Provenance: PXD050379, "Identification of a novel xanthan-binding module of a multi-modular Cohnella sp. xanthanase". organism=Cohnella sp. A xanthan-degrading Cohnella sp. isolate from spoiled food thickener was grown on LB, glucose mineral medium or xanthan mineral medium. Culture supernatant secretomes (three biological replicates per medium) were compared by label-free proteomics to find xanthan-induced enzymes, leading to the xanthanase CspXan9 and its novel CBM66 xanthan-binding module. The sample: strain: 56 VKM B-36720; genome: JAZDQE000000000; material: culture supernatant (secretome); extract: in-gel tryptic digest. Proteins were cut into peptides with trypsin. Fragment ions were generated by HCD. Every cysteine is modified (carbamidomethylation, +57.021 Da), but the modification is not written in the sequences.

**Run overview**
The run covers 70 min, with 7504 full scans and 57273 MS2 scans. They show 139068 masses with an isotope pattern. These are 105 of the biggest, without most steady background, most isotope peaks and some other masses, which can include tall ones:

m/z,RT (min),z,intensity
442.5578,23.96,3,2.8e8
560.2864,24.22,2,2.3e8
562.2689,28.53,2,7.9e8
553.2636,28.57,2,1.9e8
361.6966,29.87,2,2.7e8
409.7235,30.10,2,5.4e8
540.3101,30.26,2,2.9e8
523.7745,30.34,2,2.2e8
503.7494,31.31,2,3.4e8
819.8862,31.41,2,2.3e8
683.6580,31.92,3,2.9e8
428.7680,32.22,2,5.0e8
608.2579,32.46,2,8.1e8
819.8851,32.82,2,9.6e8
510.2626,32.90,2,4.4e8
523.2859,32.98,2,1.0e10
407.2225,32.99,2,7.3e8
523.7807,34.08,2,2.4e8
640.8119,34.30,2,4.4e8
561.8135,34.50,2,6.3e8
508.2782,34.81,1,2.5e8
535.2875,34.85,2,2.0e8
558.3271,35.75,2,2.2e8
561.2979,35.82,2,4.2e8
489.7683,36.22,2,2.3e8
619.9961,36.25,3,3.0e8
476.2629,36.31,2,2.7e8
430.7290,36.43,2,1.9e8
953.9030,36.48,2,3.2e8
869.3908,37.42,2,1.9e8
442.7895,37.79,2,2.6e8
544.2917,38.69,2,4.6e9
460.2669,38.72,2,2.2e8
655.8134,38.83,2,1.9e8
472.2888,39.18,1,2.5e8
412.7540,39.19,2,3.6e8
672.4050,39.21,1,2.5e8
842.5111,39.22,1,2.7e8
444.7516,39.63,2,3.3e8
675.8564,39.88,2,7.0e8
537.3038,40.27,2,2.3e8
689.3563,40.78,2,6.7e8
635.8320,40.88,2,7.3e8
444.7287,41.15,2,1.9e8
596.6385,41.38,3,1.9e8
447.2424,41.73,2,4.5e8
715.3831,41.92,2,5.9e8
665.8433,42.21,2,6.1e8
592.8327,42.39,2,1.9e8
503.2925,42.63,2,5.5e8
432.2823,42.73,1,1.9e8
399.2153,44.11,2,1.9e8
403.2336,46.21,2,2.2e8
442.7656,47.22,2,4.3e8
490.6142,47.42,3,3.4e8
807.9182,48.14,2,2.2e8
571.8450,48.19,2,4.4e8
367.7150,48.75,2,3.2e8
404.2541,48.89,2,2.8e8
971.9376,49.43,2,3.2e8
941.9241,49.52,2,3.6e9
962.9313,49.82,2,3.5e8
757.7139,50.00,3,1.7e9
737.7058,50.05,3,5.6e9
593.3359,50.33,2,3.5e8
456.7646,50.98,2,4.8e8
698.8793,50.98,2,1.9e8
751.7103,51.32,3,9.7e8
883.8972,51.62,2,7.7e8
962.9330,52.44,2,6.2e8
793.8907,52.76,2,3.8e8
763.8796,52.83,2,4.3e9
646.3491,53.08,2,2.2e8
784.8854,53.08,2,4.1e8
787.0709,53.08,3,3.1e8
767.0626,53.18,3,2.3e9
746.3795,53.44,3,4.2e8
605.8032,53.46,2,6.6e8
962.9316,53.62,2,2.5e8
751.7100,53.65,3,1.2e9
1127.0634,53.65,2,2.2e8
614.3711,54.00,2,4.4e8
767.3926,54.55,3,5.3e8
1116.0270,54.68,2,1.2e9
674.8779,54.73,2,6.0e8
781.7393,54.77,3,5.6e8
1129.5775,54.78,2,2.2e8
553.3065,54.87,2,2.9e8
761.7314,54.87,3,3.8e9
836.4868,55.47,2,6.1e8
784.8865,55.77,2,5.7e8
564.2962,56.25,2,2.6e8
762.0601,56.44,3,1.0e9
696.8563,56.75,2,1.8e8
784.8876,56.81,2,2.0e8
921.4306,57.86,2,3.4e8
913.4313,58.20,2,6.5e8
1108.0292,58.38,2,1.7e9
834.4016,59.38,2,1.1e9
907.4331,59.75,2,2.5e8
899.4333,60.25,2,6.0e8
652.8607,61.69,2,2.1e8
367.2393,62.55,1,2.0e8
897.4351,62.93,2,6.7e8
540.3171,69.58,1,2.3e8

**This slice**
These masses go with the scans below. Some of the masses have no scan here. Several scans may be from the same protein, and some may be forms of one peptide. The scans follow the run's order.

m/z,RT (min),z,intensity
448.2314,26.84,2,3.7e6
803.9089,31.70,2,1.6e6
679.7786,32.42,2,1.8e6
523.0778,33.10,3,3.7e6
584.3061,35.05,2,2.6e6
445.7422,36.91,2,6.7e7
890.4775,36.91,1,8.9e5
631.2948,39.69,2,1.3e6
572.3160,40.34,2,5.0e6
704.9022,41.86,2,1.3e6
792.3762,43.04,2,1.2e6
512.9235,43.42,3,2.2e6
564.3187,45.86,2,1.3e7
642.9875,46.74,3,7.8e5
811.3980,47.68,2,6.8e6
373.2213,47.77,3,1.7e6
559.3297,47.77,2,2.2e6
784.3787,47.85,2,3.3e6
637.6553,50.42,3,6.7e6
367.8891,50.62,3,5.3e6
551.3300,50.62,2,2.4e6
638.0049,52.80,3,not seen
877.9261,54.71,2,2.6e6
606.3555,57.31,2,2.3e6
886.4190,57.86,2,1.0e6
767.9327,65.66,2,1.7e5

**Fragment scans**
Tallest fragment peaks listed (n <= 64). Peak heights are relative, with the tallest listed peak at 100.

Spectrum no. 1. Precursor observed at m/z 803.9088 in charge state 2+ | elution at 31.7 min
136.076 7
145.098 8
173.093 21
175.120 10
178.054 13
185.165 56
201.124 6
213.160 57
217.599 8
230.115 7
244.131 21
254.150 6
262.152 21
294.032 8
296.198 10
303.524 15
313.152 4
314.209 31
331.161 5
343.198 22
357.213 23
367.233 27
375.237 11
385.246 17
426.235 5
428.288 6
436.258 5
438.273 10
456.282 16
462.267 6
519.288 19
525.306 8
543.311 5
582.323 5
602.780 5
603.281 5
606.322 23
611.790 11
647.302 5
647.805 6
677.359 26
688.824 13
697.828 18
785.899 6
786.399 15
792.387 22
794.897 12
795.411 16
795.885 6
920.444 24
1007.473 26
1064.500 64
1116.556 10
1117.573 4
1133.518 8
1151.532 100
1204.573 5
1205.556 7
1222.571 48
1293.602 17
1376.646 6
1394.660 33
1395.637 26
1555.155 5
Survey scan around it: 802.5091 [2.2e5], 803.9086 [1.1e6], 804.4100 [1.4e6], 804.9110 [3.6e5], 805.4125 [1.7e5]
Peak identities: none made
Possible sequences: unassigned

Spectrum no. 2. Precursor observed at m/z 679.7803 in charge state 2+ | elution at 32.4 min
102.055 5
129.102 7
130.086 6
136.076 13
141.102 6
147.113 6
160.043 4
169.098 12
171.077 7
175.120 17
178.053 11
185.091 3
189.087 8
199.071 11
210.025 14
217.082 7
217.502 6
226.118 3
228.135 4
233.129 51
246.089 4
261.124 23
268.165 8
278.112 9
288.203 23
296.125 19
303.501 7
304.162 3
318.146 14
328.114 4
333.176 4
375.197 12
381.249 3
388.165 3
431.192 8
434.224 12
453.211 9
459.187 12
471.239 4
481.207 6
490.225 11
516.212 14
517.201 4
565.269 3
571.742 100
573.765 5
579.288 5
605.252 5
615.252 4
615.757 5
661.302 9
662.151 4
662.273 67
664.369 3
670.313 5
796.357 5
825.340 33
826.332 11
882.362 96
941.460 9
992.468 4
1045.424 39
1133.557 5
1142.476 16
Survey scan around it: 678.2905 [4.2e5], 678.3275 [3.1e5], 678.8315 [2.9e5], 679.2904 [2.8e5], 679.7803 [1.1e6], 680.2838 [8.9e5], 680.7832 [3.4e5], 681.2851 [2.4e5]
Peak identities: 175.120 = y1 +R; 304.162 = y2 +E; 375.197 = y3 +A; 490.225 = y4 +D; 605.252 = y5 +D; 662.273 = y6 +G; 825.340 = y7 +Y; 882.362 = y8 +G; 1045.424 = y9 +Y; 1142.476 = y10 +P; 571.742 = y10++; 615.252 = y11++ +S; 217.082 = b2 +ES; 199.071 = b2-H2O; 296.125 = b3-H2O; 459.187 = b4-H2O; 516.212 = b5-H2O; 102.055 = a1; 189.087 = a2; 185.091 = SP internal; 233.129 = PY-CO internal; 261.124 = PY internal; 278.112 = GYG internal; 318.146 = PYG internal; 481.207 = PYGY internal; 136.076 = Y immonium; 615.757 = y11++ M+1
Possible sequences:
- ESPYGYGDDAER: confident

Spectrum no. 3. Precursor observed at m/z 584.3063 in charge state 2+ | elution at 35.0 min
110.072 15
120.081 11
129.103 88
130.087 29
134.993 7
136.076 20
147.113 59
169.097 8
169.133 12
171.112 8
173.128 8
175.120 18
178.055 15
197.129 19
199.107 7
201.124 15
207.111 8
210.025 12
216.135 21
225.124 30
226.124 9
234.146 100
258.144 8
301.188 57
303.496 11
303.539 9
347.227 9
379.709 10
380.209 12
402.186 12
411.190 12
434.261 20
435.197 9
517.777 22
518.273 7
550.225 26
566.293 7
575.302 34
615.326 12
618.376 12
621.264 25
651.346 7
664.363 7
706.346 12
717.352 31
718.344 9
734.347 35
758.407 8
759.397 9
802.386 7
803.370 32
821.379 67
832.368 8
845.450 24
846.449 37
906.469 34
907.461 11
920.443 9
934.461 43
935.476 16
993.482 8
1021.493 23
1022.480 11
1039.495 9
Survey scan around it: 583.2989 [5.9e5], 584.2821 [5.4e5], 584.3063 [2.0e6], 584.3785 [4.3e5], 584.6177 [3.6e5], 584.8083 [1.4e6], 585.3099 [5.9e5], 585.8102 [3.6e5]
Peak identities: 147.113 = y1 +K; 234.146 = y2 +S; 347.227 = y3 +I; 434.261 = y4 +S; 618.376 = y6 +AI; 435.197 = b3 +RYD; 550.225 = b4 +D; 621.264 = b5 +A; 734.347 = b6 +I; 821.379 = b7 +S; 411.190 = b7++; 934.461 = b8 +I; 1021.493 = b9 +S; 129.103 = y1-H2O; 130.087 = y1-NH3; 216.135 = y2-H2O; 993.482 = y9-H2O; 803.370 = b7-H2O; 402.186 = b7-H2O++; 706.346 = a6; 906.469 = a8; 575.302 = prec-H2O++; 173.128 = IS-CO internal; 201.124 = IS internal; 136.076 = Y immonium
Possible sequences:
- RYDDAISISK: confident

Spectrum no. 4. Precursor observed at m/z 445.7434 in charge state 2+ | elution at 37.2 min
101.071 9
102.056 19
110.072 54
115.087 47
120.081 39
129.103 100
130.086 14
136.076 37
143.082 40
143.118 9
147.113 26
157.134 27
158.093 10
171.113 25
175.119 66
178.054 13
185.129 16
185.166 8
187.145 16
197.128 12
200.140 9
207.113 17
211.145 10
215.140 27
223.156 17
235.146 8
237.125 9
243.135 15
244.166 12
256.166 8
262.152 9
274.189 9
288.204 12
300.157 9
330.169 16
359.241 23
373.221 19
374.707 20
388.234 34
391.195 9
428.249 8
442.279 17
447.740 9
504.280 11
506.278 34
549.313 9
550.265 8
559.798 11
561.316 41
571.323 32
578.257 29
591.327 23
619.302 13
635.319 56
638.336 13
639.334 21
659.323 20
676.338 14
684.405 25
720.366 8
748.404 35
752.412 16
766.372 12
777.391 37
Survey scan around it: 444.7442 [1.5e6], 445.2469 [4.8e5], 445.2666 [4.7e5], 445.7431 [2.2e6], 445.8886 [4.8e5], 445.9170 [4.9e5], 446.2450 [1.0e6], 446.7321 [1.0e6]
Peak identities: 175.119 = y1 +R; 288.204 = y2 +L; 359.241 = y3 +A; 506.278 = y4 +M[Oxidation]; 635.319 = y5 +E; 748.404 = y6 +L; 374.707 = y6++; 143.082 = b2 +AA; 256.166 = b3 +L; 158.093 = y1-NH3; 442.279 = y4-CH4SO; 571.323 = y5-CH4SO; 684.405 = y6-CH4SO; 115.087 = a2; 102.056 = E immonium
Possible sequences:
- AALEM[Oxidation]ALR: confident

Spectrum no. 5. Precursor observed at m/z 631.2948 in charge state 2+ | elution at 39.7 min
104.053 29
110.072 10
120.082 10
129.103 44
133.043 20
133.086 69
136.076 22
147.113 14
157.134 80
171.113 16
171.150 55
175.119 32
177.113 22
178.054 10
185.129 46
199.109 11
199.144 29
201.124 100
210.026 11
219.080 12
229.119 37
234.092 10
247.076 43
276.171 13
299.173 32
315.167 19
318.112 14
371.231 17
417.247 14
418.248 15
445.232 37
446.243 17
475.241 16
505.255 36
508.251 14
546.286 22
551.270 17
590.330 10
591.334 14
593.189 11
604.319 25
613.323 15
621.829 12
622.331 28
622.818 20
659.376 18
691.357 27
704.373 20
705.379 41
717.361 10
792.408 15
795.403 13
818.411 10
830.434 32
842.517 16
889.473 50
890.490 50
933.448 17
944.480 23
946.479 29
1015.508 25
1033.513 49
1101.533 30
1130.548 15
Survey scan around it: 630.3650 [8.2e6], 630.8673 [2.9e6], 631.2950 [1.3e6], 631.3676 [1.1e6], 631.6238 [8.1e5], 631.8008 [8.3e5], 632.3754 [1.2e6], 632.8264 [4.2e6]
Peak identities: 417.247 = y3 +RIE; 546.286 = y4 +E; 659.376 = y5 +L; 830.434 = y7 +GN; 944.480 = y8 +N; 1015.508 = y9 +A; 1130.548 = y10 +D; 247.076 = b2 +MD; 318.112 = b3 +A; 219.080 = a2; 104.053 = M immonium
Possible sequences:
- MDANGNLERIE: probable

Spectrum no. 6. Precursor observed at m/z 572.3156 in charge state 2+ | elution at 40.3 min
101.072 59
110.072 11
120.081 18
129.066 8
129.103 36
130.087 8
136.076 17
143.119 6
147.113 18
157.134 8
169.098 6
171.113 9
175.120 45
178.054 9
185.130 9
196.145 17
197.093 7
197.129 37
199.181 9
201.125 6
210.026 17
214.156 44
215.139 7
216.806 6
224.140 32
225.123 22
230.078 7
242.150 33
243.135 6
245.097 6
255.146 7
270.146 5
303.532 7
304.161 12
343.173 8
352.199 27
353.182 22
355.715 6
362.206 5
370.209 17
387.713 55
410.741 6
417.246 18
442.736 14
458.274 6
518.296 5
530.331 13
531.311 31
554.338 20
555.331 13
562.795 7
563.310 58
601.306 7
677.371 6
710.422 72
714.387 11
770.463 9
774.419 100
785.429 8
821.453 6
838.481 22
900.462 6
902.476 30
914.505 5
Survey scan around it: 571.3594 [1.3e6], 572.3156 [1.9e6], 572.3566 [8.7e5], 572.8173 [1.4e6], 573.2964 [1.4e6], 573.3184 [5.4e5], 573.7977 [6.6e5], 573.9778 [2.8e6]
Peak identities: 175.120 = y1 +R; 304.161 = y2 +E; 417.246 = y3 +I; 530.331 = y4 +L; 677.371 = y5 +M[Oxidation]; 774.419 = y6 +P; 387.713 = y6++; 902.476 = y7 +Q; 242.150 = b2 +QL; 370.209 = b3 +Q; 710.422 = y6-CH4SO; 355.715 = y6-CH4SO++; 838.481 = y7-CH4SO; 442.736 = y7-H2O++; 224.140 = b2-H2O; 225.123 = b2-NH3; 352.199 = b3-H2O; 353.182 = b3-NH3; 101.072 = a1; 214.156 = a2; 563.310 = prec-H2O++; 215.139 = IE-CO internal; 243.135 = IE internal; 245.097 = PM[Oxidation] internal
Possible sequences:
- QLQPM[Oxidation]LIER: confident

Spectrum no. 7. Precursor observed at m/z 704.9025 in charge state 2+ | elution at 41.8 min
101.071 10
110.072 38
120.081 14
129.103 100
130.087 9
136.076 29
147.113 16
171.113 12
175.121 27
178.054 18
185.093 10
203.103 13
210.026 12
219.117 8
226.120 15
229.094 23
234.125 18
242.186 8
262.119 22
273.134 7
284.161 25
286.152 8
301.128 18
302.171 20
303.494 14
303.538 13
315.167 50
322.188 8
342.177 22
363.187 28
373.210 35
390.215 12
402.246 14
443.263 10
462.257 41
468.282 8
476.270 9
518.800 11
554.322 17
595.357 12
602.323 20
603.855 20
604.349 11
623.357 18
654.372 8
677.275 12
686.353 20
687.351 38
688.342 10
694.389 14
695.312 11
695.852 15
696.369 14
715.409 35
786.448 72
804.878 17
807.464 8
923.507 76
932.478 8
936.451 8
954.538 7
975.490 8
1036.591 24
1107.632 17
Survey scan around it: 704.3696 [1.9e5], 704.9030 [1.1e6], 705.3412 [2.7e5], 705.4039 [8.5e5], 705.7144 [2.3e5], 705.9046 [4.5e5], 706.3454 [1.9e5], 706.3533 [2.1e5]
Peak identities: 175.121 = y1 +R; 402.246 = y3 +VQ; 602.323 = y5 +AE; 715.409 = y6 +I; 786.448 = y7 +A; 923.507 = y8 +H; 462.257 = y8++; 1036.591 = y9 +L; 518.800 = y9++; 1107.632 = y10 +A; 554.322 = y10++; 603.855 = y11++ +V; 654.372 = y12++ +T; 203.103 = b2 +TT; 302.171 = b3 +V; 373.210 = b4 +A; 623.357 = b6 +LH; 694.389 = b7 +A; 807.464 = b8 +I; 286.152 = y2-NH3; 185.093 = b2-H2O; 284.161 = b3-H2O; 468.282 = b5-H2O; 595.357 = a6; 171.113 = VA internal; 322.188 = ALH internal; 101.071 = Q immonium; 110.072 = H immonium
Possible sequences:
- TTVALHAIAEVQR: confident

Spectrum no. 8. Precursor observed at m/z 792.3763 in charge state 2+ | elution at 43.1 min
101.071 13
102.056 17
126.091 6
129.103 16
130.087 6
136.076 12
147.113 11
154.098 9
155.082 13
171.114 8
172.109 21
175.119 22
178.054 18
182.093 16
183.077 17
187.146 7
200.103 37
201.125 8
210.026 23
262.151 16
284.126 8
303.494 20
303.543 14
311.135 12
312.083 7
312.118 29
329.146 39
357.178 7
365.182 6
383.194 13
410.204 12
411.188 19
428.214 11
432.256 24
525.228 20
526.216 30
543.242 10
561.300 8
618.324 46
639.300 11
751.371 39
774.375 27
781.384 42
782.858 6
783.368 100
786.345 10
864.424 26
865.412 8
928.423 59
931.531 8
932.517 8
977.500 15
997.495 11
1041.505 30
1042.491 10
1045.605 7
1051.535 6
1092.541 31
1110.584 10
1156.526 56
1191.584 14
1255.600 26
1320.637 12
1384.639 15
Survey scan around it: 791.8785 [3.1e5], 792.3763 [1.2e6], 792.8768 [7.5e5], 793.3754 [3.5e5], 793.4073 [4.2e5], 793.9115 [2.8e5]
Peak identities: 175.119 = y1 +R; 262.151 = y2 +S; 432.256 = y4 +GI; 561.300 = y5 +E; 618.324 = y6 +G; 781.384 = y7 +Y; 928.423 = y8 +M[Oxidation]; 1041.505 = y9 +I; 1156.526 = y10 +D; 1255.600 = y11 +V; 1384.639 = y12 +E; 200.103 = b2 +QA; 329.146 = b3 +E; 428.214 = b4 +V; 543.242 = b5 +D; 864.424 = y8-CH4SO; 977.500 = y9-CH4SO; 1092.541 = y10-CH4SO; 1320.637 = y12-CH4SO; 182.093 = b2-H2O; 183.077 = b2-NH3; 311.135 = b3-H2O; 312.118 = b3-NH3; 410.204 = b4-H2O; 411.188 = b4-NH3; 525.228 = b5-H2O; 526.216 = b5-NH3; 639.300 = b6-NH3; 101.071 = a1; 172.109 = a2; 783.368 = prec-H2O++; 171.114 = GI internal; 201.125 = IS internal; 357.178 = GEGI internal; 102.056 = E immonium; 136.076 = Y immonium
Possible sequences:
- QAEVDIM[Oxidation]YGEGISR: confident

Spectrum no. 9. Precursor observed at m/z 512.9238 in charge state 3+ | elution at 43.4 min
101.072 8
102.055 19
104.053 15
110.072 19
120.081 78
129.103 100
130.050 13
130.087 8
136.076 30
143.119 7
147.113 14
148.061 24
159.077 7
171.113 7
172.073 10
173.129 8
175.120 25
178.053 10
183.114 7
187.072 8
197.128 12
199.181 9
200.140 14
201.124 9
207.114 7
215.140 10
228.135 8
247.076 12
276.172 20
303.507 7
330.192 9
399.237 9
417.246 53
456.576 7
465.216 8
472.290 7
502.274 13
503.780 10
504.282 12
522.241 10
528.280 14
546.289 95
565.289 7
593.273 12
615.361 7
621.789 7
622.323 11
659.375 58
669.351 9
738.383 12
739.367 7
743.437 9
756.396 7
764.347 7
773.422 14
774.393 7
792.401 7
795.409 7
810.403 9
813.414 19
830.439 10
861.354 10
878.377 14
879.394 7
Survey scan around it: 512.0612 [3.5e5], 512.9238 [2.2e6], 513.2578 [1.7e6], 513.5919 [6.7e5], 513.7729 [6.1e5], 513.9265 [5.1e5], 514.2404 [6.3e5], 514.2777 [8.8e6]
Against scan 5, this peptide measures about 275.17 Da heavier. Recurring here: that scan's y3, y4, y5 and y7. Shifted by that mass: that scan's b2 to 522.241 (b4 here), b3 to 593.273 (b5 here).
Peak identities: 148.061 = y1 +E; 417.246 = y3 +RI; 546.289 = y4 +E; 659.375 = y5 +L; 330.192 = y5++; 773.422 = y6 +N; 830.439 = y7 +G; 276.172 = b2 +FK; 522.241 = b4 +MD; 593.273 = b5 +A; 764.347 = b7 +NG; 878.377 = b8 +N; 130.050 = y1-H2O; 399.237 = y3-H2O; 528.280 = y4-H2O; 756.396 = y6-NH3; 813.414 = y7-NH3; 861.354 = b8-NH3; 159.077 = DA-CO internal; 172.073 = NG internal; 187.072 = DA internal; 200.140 = NL-CO internal; 228.135 = NL internal; 247.076 = MD internal; 102.055 = E immonium; 104.053 = M immonium; 120.081 = F immonium
Possible sequences:
- FKMDANGNLERIE: confident

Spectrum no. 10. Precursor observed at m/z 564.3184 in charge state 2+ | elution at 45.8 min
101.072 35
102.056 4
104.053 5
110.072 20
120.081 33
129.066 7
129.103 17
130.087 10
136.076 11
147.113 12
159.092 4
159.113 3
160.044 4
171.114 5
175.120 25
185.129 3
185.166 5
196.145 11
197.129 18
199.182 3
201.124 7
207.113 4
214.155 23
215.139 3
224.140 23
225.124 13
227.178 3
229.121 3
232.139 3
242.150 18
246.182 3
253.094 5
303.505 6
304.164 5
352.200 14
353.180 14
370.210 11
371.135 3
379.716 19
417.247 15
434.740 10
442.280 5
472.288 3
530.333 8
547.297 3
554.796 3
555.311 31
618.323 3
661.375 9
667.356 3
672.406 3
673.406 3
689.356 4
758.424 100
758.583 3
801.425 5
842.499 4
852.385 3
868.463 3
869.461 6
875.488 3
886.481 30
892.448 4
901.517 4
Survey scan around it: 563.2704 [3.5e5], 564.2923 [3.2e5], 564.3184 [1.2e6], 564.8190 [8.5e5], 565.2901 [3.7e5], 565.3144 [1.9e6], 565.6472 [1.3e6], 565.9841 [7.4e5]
Relative to scan 6, this peptide measures about 15.99 Da lighter. The peaks in common include that scan's b2, b3, y1, y2, y3 and y4. Shifted by that mass, divided by the ion's charge: scan 6's y5 to 661.375, y6 to 758.424, y6++ to 379.716, y7 to 886.481.
Peak identities: 175.120 = y1 +R; 304.164 = y2 +E; 417.247 = y3 +I; 530.333 = y4 +L; 661.375 = y5 +M; 758.424 = y6 +P; 379.716 = y6++; 886.481 = y7 +Q; 242.150 = b2 +QL; 370.210 = b3 +Q; 869.461 = y7-NH3; 434.740 = y7-H2O++; 224.140 = b2-H2O; 225.124 = b2-NH3; 352.200 = b3-H2O; 353.180 = b3-NH3; 101.072 = a1; 214.155 = a2; 555.311 = prec-H2O++; 199.182 = LI-CO internal; 227.178 = LI internal; 102.056 = E immonium; 104.053 = M immonium
Possible sequences:
- QLQPMLIER: confident

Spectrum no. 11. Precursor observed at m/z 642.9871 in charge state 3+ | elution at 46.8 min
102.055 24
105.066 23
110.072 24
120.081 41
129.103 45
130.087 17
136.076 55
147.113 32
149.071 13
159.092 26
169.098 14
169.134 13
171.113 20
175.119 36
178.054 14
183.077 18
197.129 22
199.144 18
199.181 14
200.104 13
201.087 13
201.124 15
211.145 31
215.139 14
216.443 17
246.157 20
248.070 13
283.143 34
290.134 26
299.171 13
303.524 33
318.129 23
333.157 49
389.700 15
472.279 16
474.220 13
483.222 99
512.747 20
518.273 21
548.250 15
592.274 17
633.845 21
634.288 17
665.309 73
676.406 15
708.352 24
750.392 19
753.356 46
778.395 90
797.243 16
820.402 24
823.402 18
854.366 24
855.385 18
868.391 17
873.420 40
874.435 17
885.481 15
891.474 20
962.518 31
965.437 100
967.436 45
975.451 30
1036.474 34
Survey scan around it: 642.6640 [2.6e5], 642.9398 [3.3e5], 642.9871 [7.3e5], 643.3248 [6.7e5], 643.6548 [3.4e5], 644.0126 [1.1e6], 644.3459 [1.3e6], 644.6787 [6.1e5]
Peak identities: 147.113 = y1 +K; 708.352 = y7; 868.391 = y8 +C; 965.437 = y9 +P; 483.222 = y9++; 1036.474 = y10 +A; 518.273 = b4; 665.309 = b5 +M[Oxidation]; 333.157 = b5++; 778.395 = b6 +I; 389.700 = b6++; 891.474 = b7 +I; 962.518 = b8 +A; 129.103 = y1-H2O; 130.087 = y1-NH3; 159.092 = y3-H2O++; 474.220 = y9-H2O++; 169.098 = AP internal; 290.134 = TTS internal; 120.081 = F immonium
Possible sequences:
- RFDVM[Oxidation]IIAPCTGNTTSK: confident

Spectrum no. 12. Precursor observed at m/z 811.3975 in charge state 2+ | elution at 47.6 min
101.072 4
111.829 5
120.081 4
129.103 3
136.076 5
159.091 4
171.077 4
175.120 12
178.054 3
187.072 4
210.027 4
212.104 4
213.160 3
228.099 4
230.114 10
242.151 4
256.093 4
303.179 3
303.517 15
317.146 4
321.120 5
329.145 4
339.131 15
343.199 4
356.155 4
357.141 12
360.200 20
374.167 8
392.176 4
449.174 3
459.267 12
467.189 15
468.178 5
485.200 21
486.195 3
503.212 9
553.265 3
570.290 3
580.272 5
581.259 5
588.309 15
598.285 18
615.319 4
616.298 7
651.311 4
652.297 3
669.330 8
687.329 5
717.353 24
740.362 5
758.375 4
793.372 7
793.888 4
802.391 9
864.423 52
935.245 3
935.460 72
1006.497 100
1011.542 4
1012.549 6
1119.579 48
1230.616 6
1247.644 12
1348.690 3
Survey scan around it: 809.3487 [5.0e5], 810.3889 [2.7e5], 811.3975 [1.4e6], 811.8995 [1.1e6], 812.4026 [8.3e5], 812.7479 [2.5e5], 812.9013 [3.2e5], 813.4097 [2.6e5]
Peak identities: 175.120 = y1 +R; 303.179 = y2 +Q; 360.200 = y3 +G; 459.267 = y4 +V; 588.309 = y5 +E; 717.353 = y6 +E; 864.423 = y7 +F; 935.460 = y8 +A; 1006.497 = y9 +A; 1119.579 = y10 +L; 1247.644 = y11 +Q; 1348.690 = y12 +T; 187.072 = b2 +EG; 503.212 = b5 +STQ; 616.298 = b6 +L; 687.329 = b7 +A; 758.375 = b8 +A; 1230.616 = y11-NH3; 615.319 = y11-H2O++; 256.093 = b3-H2O; 357.141 = b4-H2O; 485.200 = b5-H2O; 598.285 = b6-H2O; 669.330 = b7-H2O; 740.362 = b8-H2O; 802.391 = prec-H2O++; 212.104 = TQ-H2O internal; 230.114 = TQ internal; 242.151 = QL internal; 317.146 = STQ internal; 343.199 = TQL internal; 374.167 = GSTQ internal; 101.072 = Q immonium; 120.081 = F immonium
Possible sequences:
- EGSTQLAAFEEVGQR: confident

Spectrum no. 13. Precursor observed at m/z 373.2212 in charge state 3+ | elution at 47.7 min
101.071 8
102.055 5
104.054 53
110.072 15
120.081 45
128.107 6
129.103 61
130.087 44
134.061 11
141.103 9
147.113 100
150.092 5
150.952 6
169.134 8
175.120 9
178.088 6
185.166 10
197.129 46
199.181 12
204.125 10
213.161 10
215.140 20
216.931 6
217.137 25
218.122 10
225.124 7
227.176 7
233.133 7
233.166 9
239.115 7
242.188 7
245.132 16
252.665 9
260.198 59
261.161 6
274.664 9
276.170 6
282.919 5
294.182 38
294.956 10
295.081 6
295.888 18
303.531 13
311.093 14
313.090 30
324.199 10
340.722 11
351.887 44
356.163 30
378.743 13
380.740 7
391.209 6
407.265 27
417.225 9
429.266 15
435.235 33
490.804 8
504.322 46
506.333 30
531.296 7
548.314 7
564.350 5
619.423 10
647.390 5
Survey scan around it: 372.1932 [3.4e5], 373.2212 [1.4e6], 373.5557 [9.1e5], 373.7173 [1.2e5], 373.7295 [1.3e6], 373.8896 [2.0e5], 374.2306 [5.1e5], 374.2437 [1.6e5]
Peak identities: 147.113 = y1 +K; 294.182 = y2 +F; 407.265 = y3 +L; 506.333 = y4 +V; 619.423 = y5 +I; 378.743 = y6++ +H; 429.266 = y7++ +T; 129.103 = y1-H2O; 130.087 = y1-NH3; 276.170 = y2-H2O; 197.129 = b2-CH4SO; 435.235 = b4-CH4SO; 647.390 = b6-CH4SO; 233.133 = a2; 351.887 = prec-CH4SO+++; 104.054 = M immonium; 110.072 = H immonium; 120.081 = F immonium
Possible sequences:
- M[Oxidation]LTHIVLFK: confident

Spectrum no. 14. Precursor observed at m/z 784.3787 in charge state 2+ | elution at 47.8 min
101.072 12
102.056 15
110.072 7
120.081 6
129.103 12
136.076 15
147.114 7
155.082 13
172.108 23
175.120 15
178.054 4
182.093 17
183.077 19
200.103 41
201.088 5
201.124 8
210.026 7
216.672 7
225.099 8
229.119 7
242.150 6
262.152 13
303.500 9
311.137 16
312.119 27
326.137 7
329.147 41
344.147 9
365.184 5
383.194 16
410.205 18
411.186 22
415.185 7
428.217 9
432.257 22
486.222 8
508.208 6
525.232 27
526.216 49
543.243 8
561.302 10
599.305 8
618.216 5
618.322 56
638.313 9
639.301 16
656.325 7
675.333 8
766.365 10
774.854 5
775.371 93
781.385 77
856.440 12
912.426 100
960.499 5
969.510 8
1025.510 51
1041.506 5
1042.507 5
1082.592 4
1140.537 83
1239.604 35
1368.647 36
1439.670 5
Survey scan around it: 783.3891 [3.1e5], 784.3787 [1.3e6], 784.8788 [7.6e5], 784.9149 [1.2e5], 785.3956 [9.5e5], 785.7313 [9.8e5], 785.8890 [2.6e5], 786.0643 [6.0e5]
Compared with scan 8, this peptide measures about 16.00 Da lighter. The peaks in common include scan 8's b4, b5, y1, y2, y4, y5, y6 and y7. Moved by the same mass: that scan's y8 to 912.426, y9 to 1025.510, y10 to 1140.537, y11 to 1239.604, y12 to 1368.647.
Peak identities: 175.120 = y1 +R; 262.152 = y2 +S; 432.257 = y4 +GI; 561.302 = y5 +E; 618.322 = y6 +G; 781.385 = y7 +Y; 912.426 = y8 +M; 1025.510 = y9 +I; 1140.537 = y10 +D; 1239.604 = y11 +V; 1368.647 = y12 +E; 200.103 = b2 +QA; 329.147 = b3 +E; 428.217 = b4 +V; 543.243 = b5 +D; 656.325 = b6 +I; 182.093 = b2-H2O; 183.077 = b2-NH3; 311.137 = b3-H2O; 312.119 = b3-NH3; 410.205 = b4-H2O; 411.186 = b4-NH3; 525.232 = b5-H2O; 526.216 = b5-NH3; 638.313 = b6-H2O; 639.301 = b6-NH3; 101.072 = a1; 172.108 = a2; 775.371 = prec-H2O++; 201.088 = AE internal; 201.124 = IS internal; 229.119 = EV internal; 326.137 = EVD-H2O internal; 344.147 = EVD internal; 415.185 = AEVD internal; 102.056 = E immonium; 136.076 = Y immonium
Possible sequences:
- QAEVDIMYGEGISR: confident

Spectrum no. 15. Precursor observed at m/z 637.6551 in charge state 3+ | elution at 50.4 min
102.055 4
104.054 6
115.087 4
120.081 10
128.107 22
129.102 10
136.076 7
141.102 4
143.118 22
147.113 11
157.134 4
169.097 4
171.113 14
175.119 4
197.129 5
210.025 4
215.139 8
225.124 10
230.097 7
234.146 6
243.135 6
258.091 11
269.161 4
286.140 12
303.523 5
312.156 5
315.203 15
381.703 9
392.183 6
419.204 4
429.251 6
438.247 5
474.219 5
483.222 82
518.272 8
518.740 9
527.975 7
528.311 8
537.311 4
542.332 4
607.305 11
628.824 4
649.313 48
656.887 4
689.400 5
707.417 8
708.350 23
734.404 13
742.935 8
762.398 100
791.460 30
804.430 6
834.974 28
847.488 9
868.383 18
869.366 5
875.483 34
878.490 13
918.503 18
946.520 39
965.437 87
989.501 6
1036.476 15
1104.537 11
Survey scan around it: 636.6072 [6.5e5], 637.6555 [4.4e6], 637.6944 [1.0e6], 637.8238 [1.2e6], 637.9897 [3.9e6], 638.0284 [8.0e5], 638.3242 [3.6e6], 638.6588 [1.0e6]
Relative to scan 11, this peptide measures about 16.00 Da lighter. The peaks in common include that scan's b4, y1, y7, y8, y9, y9++ and y10. Shifted by that mass, divided by the ion's charge: scan 11's b5 to 649.313, b6 to 762.398, b6++ to 381.703, b7 to 875.483, b8 to 946.520.
Peak identities: 147.113 = y1 +K; 234.146 = y2 +S; 607.305 = y6; 708.350 = y7 +T; 868.383 = y8 +C; 965.437 = y9 +P; 483.222 = y9++; 1036.476 = y10 +A; 518.740 = y10++; 419.204 = b3 +RFD; 518.272 = b4 +V; 649.313 = b5 +M; 762.398 = b6 +I; 381.703 = b6++; 875.483 = b7 +I; 438.247 = b7++; 946.520 = b8 +A; 129.102 = y1-H2O; 474.219 = y9-H2O++; 734.404 = a6; 847.488 = a7; 141.102 = AP-CO internal; 169.097 = AP internal; 230.097 = PC-CO internal; 258.091 = PC internal; 429.251 = MIIA internal; 104.054 = M immonium; 120.081 = F immonium
Possible sequences:
- RFDVMIIAPCTGNTTSK: confident

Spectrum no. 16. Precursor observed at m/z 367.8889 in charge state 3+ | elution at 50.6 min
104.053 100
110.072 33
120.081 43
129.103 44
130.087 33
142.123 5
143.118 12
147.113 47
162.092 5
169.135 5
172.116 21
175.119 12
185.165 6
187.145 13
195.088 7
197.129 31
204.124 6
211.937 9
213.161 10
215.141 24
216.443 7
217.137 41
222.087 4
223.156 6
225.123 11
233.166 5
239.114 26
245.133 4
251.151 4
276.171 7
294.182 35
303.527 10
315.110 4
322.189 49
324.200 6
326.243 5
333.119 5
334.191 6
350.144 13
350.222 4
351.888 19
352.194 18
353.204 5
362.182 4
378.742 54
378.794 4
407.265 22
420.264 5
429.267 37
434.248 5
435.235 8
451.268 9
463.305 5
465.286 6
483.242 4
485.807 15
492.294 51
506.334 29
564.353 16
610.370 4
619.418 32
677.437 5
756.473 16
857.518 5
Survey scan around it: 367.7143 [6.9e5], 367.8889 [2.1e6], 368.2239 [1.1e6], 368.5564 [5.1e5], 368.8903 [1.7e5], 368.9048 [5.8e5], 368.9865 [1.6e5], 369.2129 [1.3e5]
Compared with scan 13, the neutral mass is about 16.00 Da lighter. Recurring here: scan 13's y1, y2, y3, y4, y5, y6++ and y7++.
Peak identities: 147.113 = y1 +K; 294.182 = y2 +F; 407.265 = y3 +L; 506.334 = y4 +V; 619.418 = y5 +I; 756.473 = y6 +H; 378.742 = y6++; 857.518 = y7 +T; 429.267 = y7++; 485.807 = y8++ +L; 245.133 = b2 +ML; 483.242 = b4 +TH; 129.103 = y1-H2O; 130.087 = y1-NH3; 276.171 = y2-H2O; 420.264 = y7-H2O++; 217.137 = a2; 185.165 = IV-CO internal; 187.145 = LT-CO internal; 197.129 = LT-H2O internal; 213.161 = IV internal; 215.141 = LT internal; 223.156 = HI-CO internal; 239.114 = TH internal; 251.151 = HI internal; 326.243 = IVL internal; 350.222 = HIV internal; 451.268 = THIV internal; 463.305 = HIVL internal; 465.286 = LTHI internal; 104.053 = M immonium; 110.072 = H immonium; 120.081 = F immonium
Possible sequences:
- MLTHIVLFK: confident

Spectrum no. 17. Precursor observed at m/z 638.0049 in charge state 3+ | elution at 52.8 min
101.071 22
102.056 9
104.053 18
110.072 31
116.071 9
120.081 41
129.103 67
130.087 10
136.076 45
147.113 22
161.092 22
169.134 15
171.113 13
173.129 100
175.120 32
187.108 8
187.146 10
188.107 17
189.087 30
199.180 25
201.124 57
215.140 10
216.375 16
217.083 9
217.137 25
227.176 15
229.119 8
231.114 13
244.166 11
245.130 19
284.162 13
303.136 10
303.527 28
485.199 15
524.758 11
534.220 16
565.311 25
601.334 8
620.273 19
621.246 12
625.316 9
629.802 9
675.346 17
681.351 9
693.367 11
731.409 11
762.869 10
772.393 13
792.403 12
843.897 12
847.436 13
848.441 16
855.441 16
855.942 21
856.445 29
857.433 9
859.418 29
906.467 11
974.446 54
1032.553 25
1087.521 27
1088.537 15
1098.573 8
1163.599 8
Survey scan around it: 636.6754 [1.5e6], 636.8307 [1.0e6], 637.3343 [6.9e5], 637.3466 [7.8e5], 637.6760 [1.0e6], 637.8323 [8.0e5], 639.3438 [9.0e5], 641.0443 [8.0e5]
Peak identities: 175.120 = y1 +R; 565.311 = y5; 693.367 = y6 +Q; 856.445 = y7 +Y; 855.441 = y14++; 201.124 = b2 +TV; 675.346 = y6-H2O; 173.129 = a2; 101.071 = Q immonium; 110.072 = H immonium; 120.081 = F immonium; 136.076 = Y immonium; 855.942 = y14++ M+1
Possible sequences:
- TVFTIHNLQYQGVFSR as its M+2 isotope: possible
- TVFTIHN[Deamidated]LQYQGVFSR as its M+1 isotope: unlikely
- TVFTIHNLQ[Deamidated]YQGVFSR as its M+1 isotope: unlikely

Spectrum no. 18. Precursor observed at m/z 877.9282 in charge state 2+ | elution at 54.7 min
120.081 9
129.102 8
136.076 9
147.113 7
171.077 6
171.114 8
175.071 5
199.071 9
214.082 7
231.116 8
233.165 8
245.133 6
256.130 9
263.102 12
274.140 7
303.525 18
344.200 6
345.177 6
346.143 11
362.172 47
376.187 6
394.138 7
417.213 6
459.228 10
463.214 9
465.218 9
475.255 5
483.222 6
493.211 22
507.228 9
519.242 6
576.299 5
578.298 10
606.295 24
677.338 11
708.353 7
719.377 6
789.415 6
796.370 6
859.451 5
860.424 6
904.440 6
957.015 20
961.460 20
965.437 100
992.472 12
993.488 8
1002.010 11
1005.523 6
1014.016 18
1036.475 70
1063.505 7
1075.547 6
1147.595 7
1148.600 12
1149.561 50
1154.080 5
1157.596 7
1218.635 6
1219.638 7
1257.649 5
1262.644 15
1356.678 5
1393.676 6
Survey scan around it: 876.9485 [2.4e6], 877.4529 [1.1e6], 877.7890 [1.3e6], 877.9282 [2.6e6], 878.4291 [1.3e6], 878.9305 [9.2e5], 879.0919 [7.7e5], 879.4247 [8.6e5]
Relative to scan 15, this peptide measures about 156.10 Da lighter. Recurring here: that scan's y1, y7, y9, y9++ and y10. Moved by the same mass: scan 15's b3 to 263.102 (b2 here), b4 to 362.172 (b3 here), b5 to 493.211 (b4 here), b6 to 606.295 (b5 here), b7 to 719.377 (b6 here).
Peak identities: 147.113 = y1 +K; 708.353 = y7; 965.437 = y9 +PC; 483.222 = y9++; 1036.475 = y10 +A; 1149.561 = y11 +I; 1262.644 = y12 +I; 1393.676 = y13 +M; 263.102 = b2 +FD; 362.172 = b3 +V; 493.211 = b4 +M; 606.295 = b5 +I; 719.377 = b6 +I; 129.102 = y1-H2O; 465.218 = a4; 578.298 = a5; 231.116 = VM internal; 245.133 = MI internal; 344.200 = VMI internal; 346.143 = DVM internal; 459.228 = DVMI internal; 120.081 = F immonium
Possible sequences:
- FDVMIIAPCTGNTTSK: confident

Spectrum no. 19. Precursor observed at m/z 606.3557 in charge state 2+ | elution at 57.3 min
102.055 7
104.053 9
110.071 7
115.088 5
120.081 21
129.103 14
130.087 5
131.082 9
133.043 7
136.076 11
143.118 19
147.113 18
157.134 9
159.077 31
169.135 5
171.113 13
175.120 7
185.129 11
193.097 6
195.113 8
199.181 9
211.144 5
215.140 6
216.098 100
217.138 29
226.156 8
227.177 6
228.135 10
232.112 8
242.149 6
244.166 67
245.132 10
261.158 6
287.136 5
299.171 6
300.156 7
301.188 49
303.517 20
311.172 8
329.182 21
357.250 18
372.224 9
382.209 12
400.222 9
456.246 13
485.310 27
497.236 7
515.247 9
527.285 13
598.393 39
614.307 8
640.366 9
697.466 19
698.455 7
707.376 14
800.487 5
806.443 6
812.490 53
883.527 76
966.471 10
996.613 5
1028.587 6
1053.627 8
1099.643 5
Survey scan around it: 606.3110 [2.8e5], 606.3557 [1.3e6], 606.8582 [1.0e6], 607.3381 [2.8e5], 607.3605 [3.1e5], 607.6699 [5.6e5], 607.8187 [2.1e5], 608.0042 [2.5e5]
Peak identities: 147.113 = y1 +K; 244.166 = y2 +P; 357.250 = y3 +L; 485.310 = y5 +GA; 598.393 = y6 +I; 697.466 = y7 +V; 812.490 = y8 +D; 883.527 = y9 +A; 996.613 = y10 +L; 1053.627 = y11 +G; 159.077 = b2 +TG; 216.098 = b3 +G; 329.182 = b4 +L; 400.222 = b5 +A; 515.247 = b6 +D; 129.103 = y1-H2O; 130.087 = y1-NH3; 226.156 = y2-H2O; 311.172 = b4-H2O; 382.209 = b5-H2O; 497.236 = b6-H2O; 131.082 = a2; 301.188 = a4; 372.224 = a5; 143.118 = GL-CO internal; 157.134 = LA-CO internal; 171.113 = GL internal; 185.129 = LA internal; 211.144 = LP internal; 228.135 = GGL internal; 242.149 = GLA internal; 299.171 = GGLA internal; 300.156 = LAD internal
Possible sequences:
- TGGLADVIGALPK: confident

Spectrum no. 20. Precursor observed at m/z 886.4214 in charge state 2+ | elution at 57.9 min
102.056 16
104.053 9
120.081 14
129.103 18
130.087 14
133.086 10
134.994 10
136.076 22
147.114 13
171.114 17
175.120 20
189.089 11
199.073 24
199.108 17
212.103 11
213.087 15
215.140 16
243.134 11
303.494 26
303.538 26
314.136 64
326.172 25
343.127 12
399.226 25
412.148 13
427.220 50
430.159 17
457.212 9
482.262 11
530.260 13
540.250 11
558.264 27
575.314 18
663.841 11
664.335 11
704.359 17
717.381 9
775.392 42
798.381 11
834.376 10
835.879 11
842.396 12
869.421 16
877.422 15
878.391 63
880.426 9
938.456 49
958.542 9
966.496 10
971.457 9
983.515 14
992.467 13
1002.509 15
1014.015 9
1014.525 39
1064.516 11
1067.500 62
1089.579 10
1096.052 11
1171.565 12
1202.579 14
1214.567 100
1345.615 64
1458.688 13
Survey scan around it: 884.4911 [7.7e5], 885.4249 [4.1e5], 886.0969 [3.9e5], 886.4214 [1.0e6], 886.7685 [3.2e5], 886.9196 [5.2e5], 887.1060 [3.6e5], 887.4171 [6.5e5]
Peak identities: 175.120 = y1 +R; 575.314 = y5; 704.359 = y6 +E; 775.392 = y7 +A; 938.456 = y8 +Y; 1067.500 = y9 +E; 1214.567 = y10 +F; 1345.615 = y11 +M; 1458.688 = y12 +L; 835.879 = y14++ +PD; 199.108 = b2 +TP; 314.136 = b3 +D; 427.220 = b4 +L; 558.264 = b5 +M; 834.376 = b7 +FE; 540.250 = b5-H2O; 171.114 = a2; 399.226 = a4; 877.422 = prec-H2O++; 213.087 = PD internal; 326.172 = PDL internal; 457.212 = PDLM internal; 102.056 = E immonium; 104.053 = M immonium; 120.081 = F immonium; 136.076 = Y immonium
Possible sequences:
- TPDLMFEYAETAVER: confident

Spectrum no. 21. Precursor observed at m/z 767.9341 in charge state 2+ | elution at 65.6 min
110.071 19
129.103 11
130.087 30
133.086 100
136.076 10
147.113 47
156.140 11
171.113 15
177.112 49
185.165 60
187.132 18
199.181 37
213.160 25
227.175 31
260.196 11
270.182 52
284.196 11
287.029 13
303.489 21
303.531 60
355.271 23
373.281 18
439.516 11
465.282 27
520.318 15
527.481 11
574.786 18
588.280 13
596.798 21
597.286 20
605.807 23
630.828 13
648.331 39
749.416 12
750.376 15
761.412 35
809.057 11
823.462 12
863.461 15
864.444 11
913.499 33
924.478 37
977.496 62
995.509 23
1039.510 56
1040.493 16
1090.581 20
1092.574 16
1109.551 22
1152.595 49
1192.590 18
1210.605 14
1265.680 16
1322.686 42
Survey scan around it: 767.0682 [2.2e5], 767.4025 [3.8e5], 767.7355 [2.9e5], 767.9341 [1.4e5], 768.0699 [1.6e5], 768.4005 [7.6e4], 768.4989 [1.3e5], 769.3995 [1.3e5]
Peak identities: 648.331 = y6; 761.412 = y7 +L; 924.478 = y8 +Y; 1039.510 = y9 +D; 1152.595 = y10 +L; 1265.680 = y11 +L; 1322.686 = y12 +G; 213.160 = b2 +VI; 270.182 = b3 +G; 185.165 = a2; 284.196 = IGL internal; 136.076 = Y immonium
Possible sequences:
- VIGLLDYLSGDLTR: confident
Another precursor seems to contribute: IITHPNFNGNTLDNDIM[Oxidation]LIK, charge 3, m/z 767.07; its peaks: 147.113 = y1; 227.175 = b2; 260.196 = y2; 373.281 = y3; 465.282 = b4; 520.318 = y4; 977.496 = y8; 1090.581 = y9

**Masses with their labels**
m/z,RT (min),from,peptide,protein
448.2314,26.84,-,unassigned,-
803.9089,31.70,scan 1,unassigned,-
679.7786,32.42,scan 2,ESPYGYGDDAER,glgA
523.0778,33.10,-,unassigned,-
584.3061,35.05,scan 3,RYDDAISISK,RsfA family transcriptional regulator (A0ABT6TIN5)
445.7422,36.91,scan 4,AALEM[Oxidation]ALR,recA
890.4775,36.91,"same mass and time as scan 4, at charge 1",AALEM[Oxidation]ALR,recA
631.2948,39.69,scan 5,MDANGNLERIE,RsfA family transcriptional regulator (A0ABT6TIN5)
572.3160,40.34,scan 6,QLQPM[Oxidation]LIER,Dipicolinate synthase subunit B (A0ABT6THU7)
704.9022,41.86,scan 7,TTVALHAIAEVQR,recA
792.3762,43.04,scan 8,QAEVDIM[Oxidation]YGEGISR,recA
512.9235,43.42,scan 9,FKMDANGNLERIE,RsfA family transcriptional regulator (A0ABT6TIN5)
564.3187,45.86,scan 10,QLQPMLIER,Dipicolinate synthase subunit B (A0ABT6THU7)
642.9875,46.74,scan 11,RFDVM[Oxidation]IIAPCTGNTTSK,Dipicolinate synthase subunit B (A0ABT6THU7)
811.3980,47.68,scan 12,EGSTQLAAFEEVGQR,RsfA family transcriptional regulator (A0ABT6TIN5)
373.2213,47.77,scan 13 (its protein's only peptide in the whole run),M[Oxidation]LTHIVLFK,Dabb family protein (A0ABT6TLU5) (rests on one peptide)
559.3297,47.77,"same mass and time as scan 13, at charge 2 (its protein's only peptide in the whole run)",M[Oxidation]LTHIVLFK,Dabb family protein (A0ABT6TLU5) (rests on one peptide)
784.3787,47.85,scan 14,QAEVDIMYGEGISR,recA
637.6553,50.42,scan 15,RFDVMIIAPCTGNTTSK,Dipicolinate synthase subunit B (A0ABT6THU7)
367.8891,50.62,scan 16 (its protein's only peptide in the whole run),MLTHIVLFK,Dabb family protein (A0ABT6TLU5) (rests on one peptide)
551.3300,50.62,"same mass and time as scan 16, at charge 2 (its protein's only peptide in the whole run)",MLTHIVLFK,Dabb family protein (A0ABT6TLU5) (rests on one peptide)
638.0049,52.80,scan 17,TVFTIHNLQYQGVFSR as its M+2 isotope (only a guess),"glgA, if the peptide is right"
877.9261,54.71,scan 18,FDVMIIAPCTGNTTSK,Dipicolinate synthase subunit B (A0ABT6THU7)
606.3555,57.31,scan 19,TGGLADVIGALPK,glgA
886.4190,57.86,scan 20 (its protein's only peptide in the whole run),TPDLMFEYAETAVER,purE (rests on one peptide)
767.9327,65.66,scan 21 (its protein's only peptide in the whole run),VIGLLDYLSGDLTR,hrcA (rests on one peptide)

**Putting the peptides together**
- Scans 2 and 19: 2 peptides of Glycogen synthase (glgA, A0ABT6TF46, Cohnella hashimotonis). These scans cover residues 16-28 and 96-107 of its 476 residues. Scan 17 may belong here too.
- Scans 3, 5, 9 and 12: 4 peptides of RsfA family transcriptional regulator (KB449_16475, A0ABT6TIN5, Cohnella hashimotonis). These scans cover residues 27-41, 60-69 and 204-216 of its 216 residues.
- Scans 4, 7, 8 and 14: 3 peptides of Protein RecA (recA, A0ABT6TJW0, Cohnella hashimotonis). These scans cover residues 6-13, 71-83 and 255-268 of its 352 residues.
- Scans 6, 10, 11, 15 and 18: 3 peptides of Dipicolinate synthase subunit B (KB449_14360, A0ABT6THU7, Cohnella hashimotonis). These scans cover residues 84-100 and 186-194 of its 198 residues.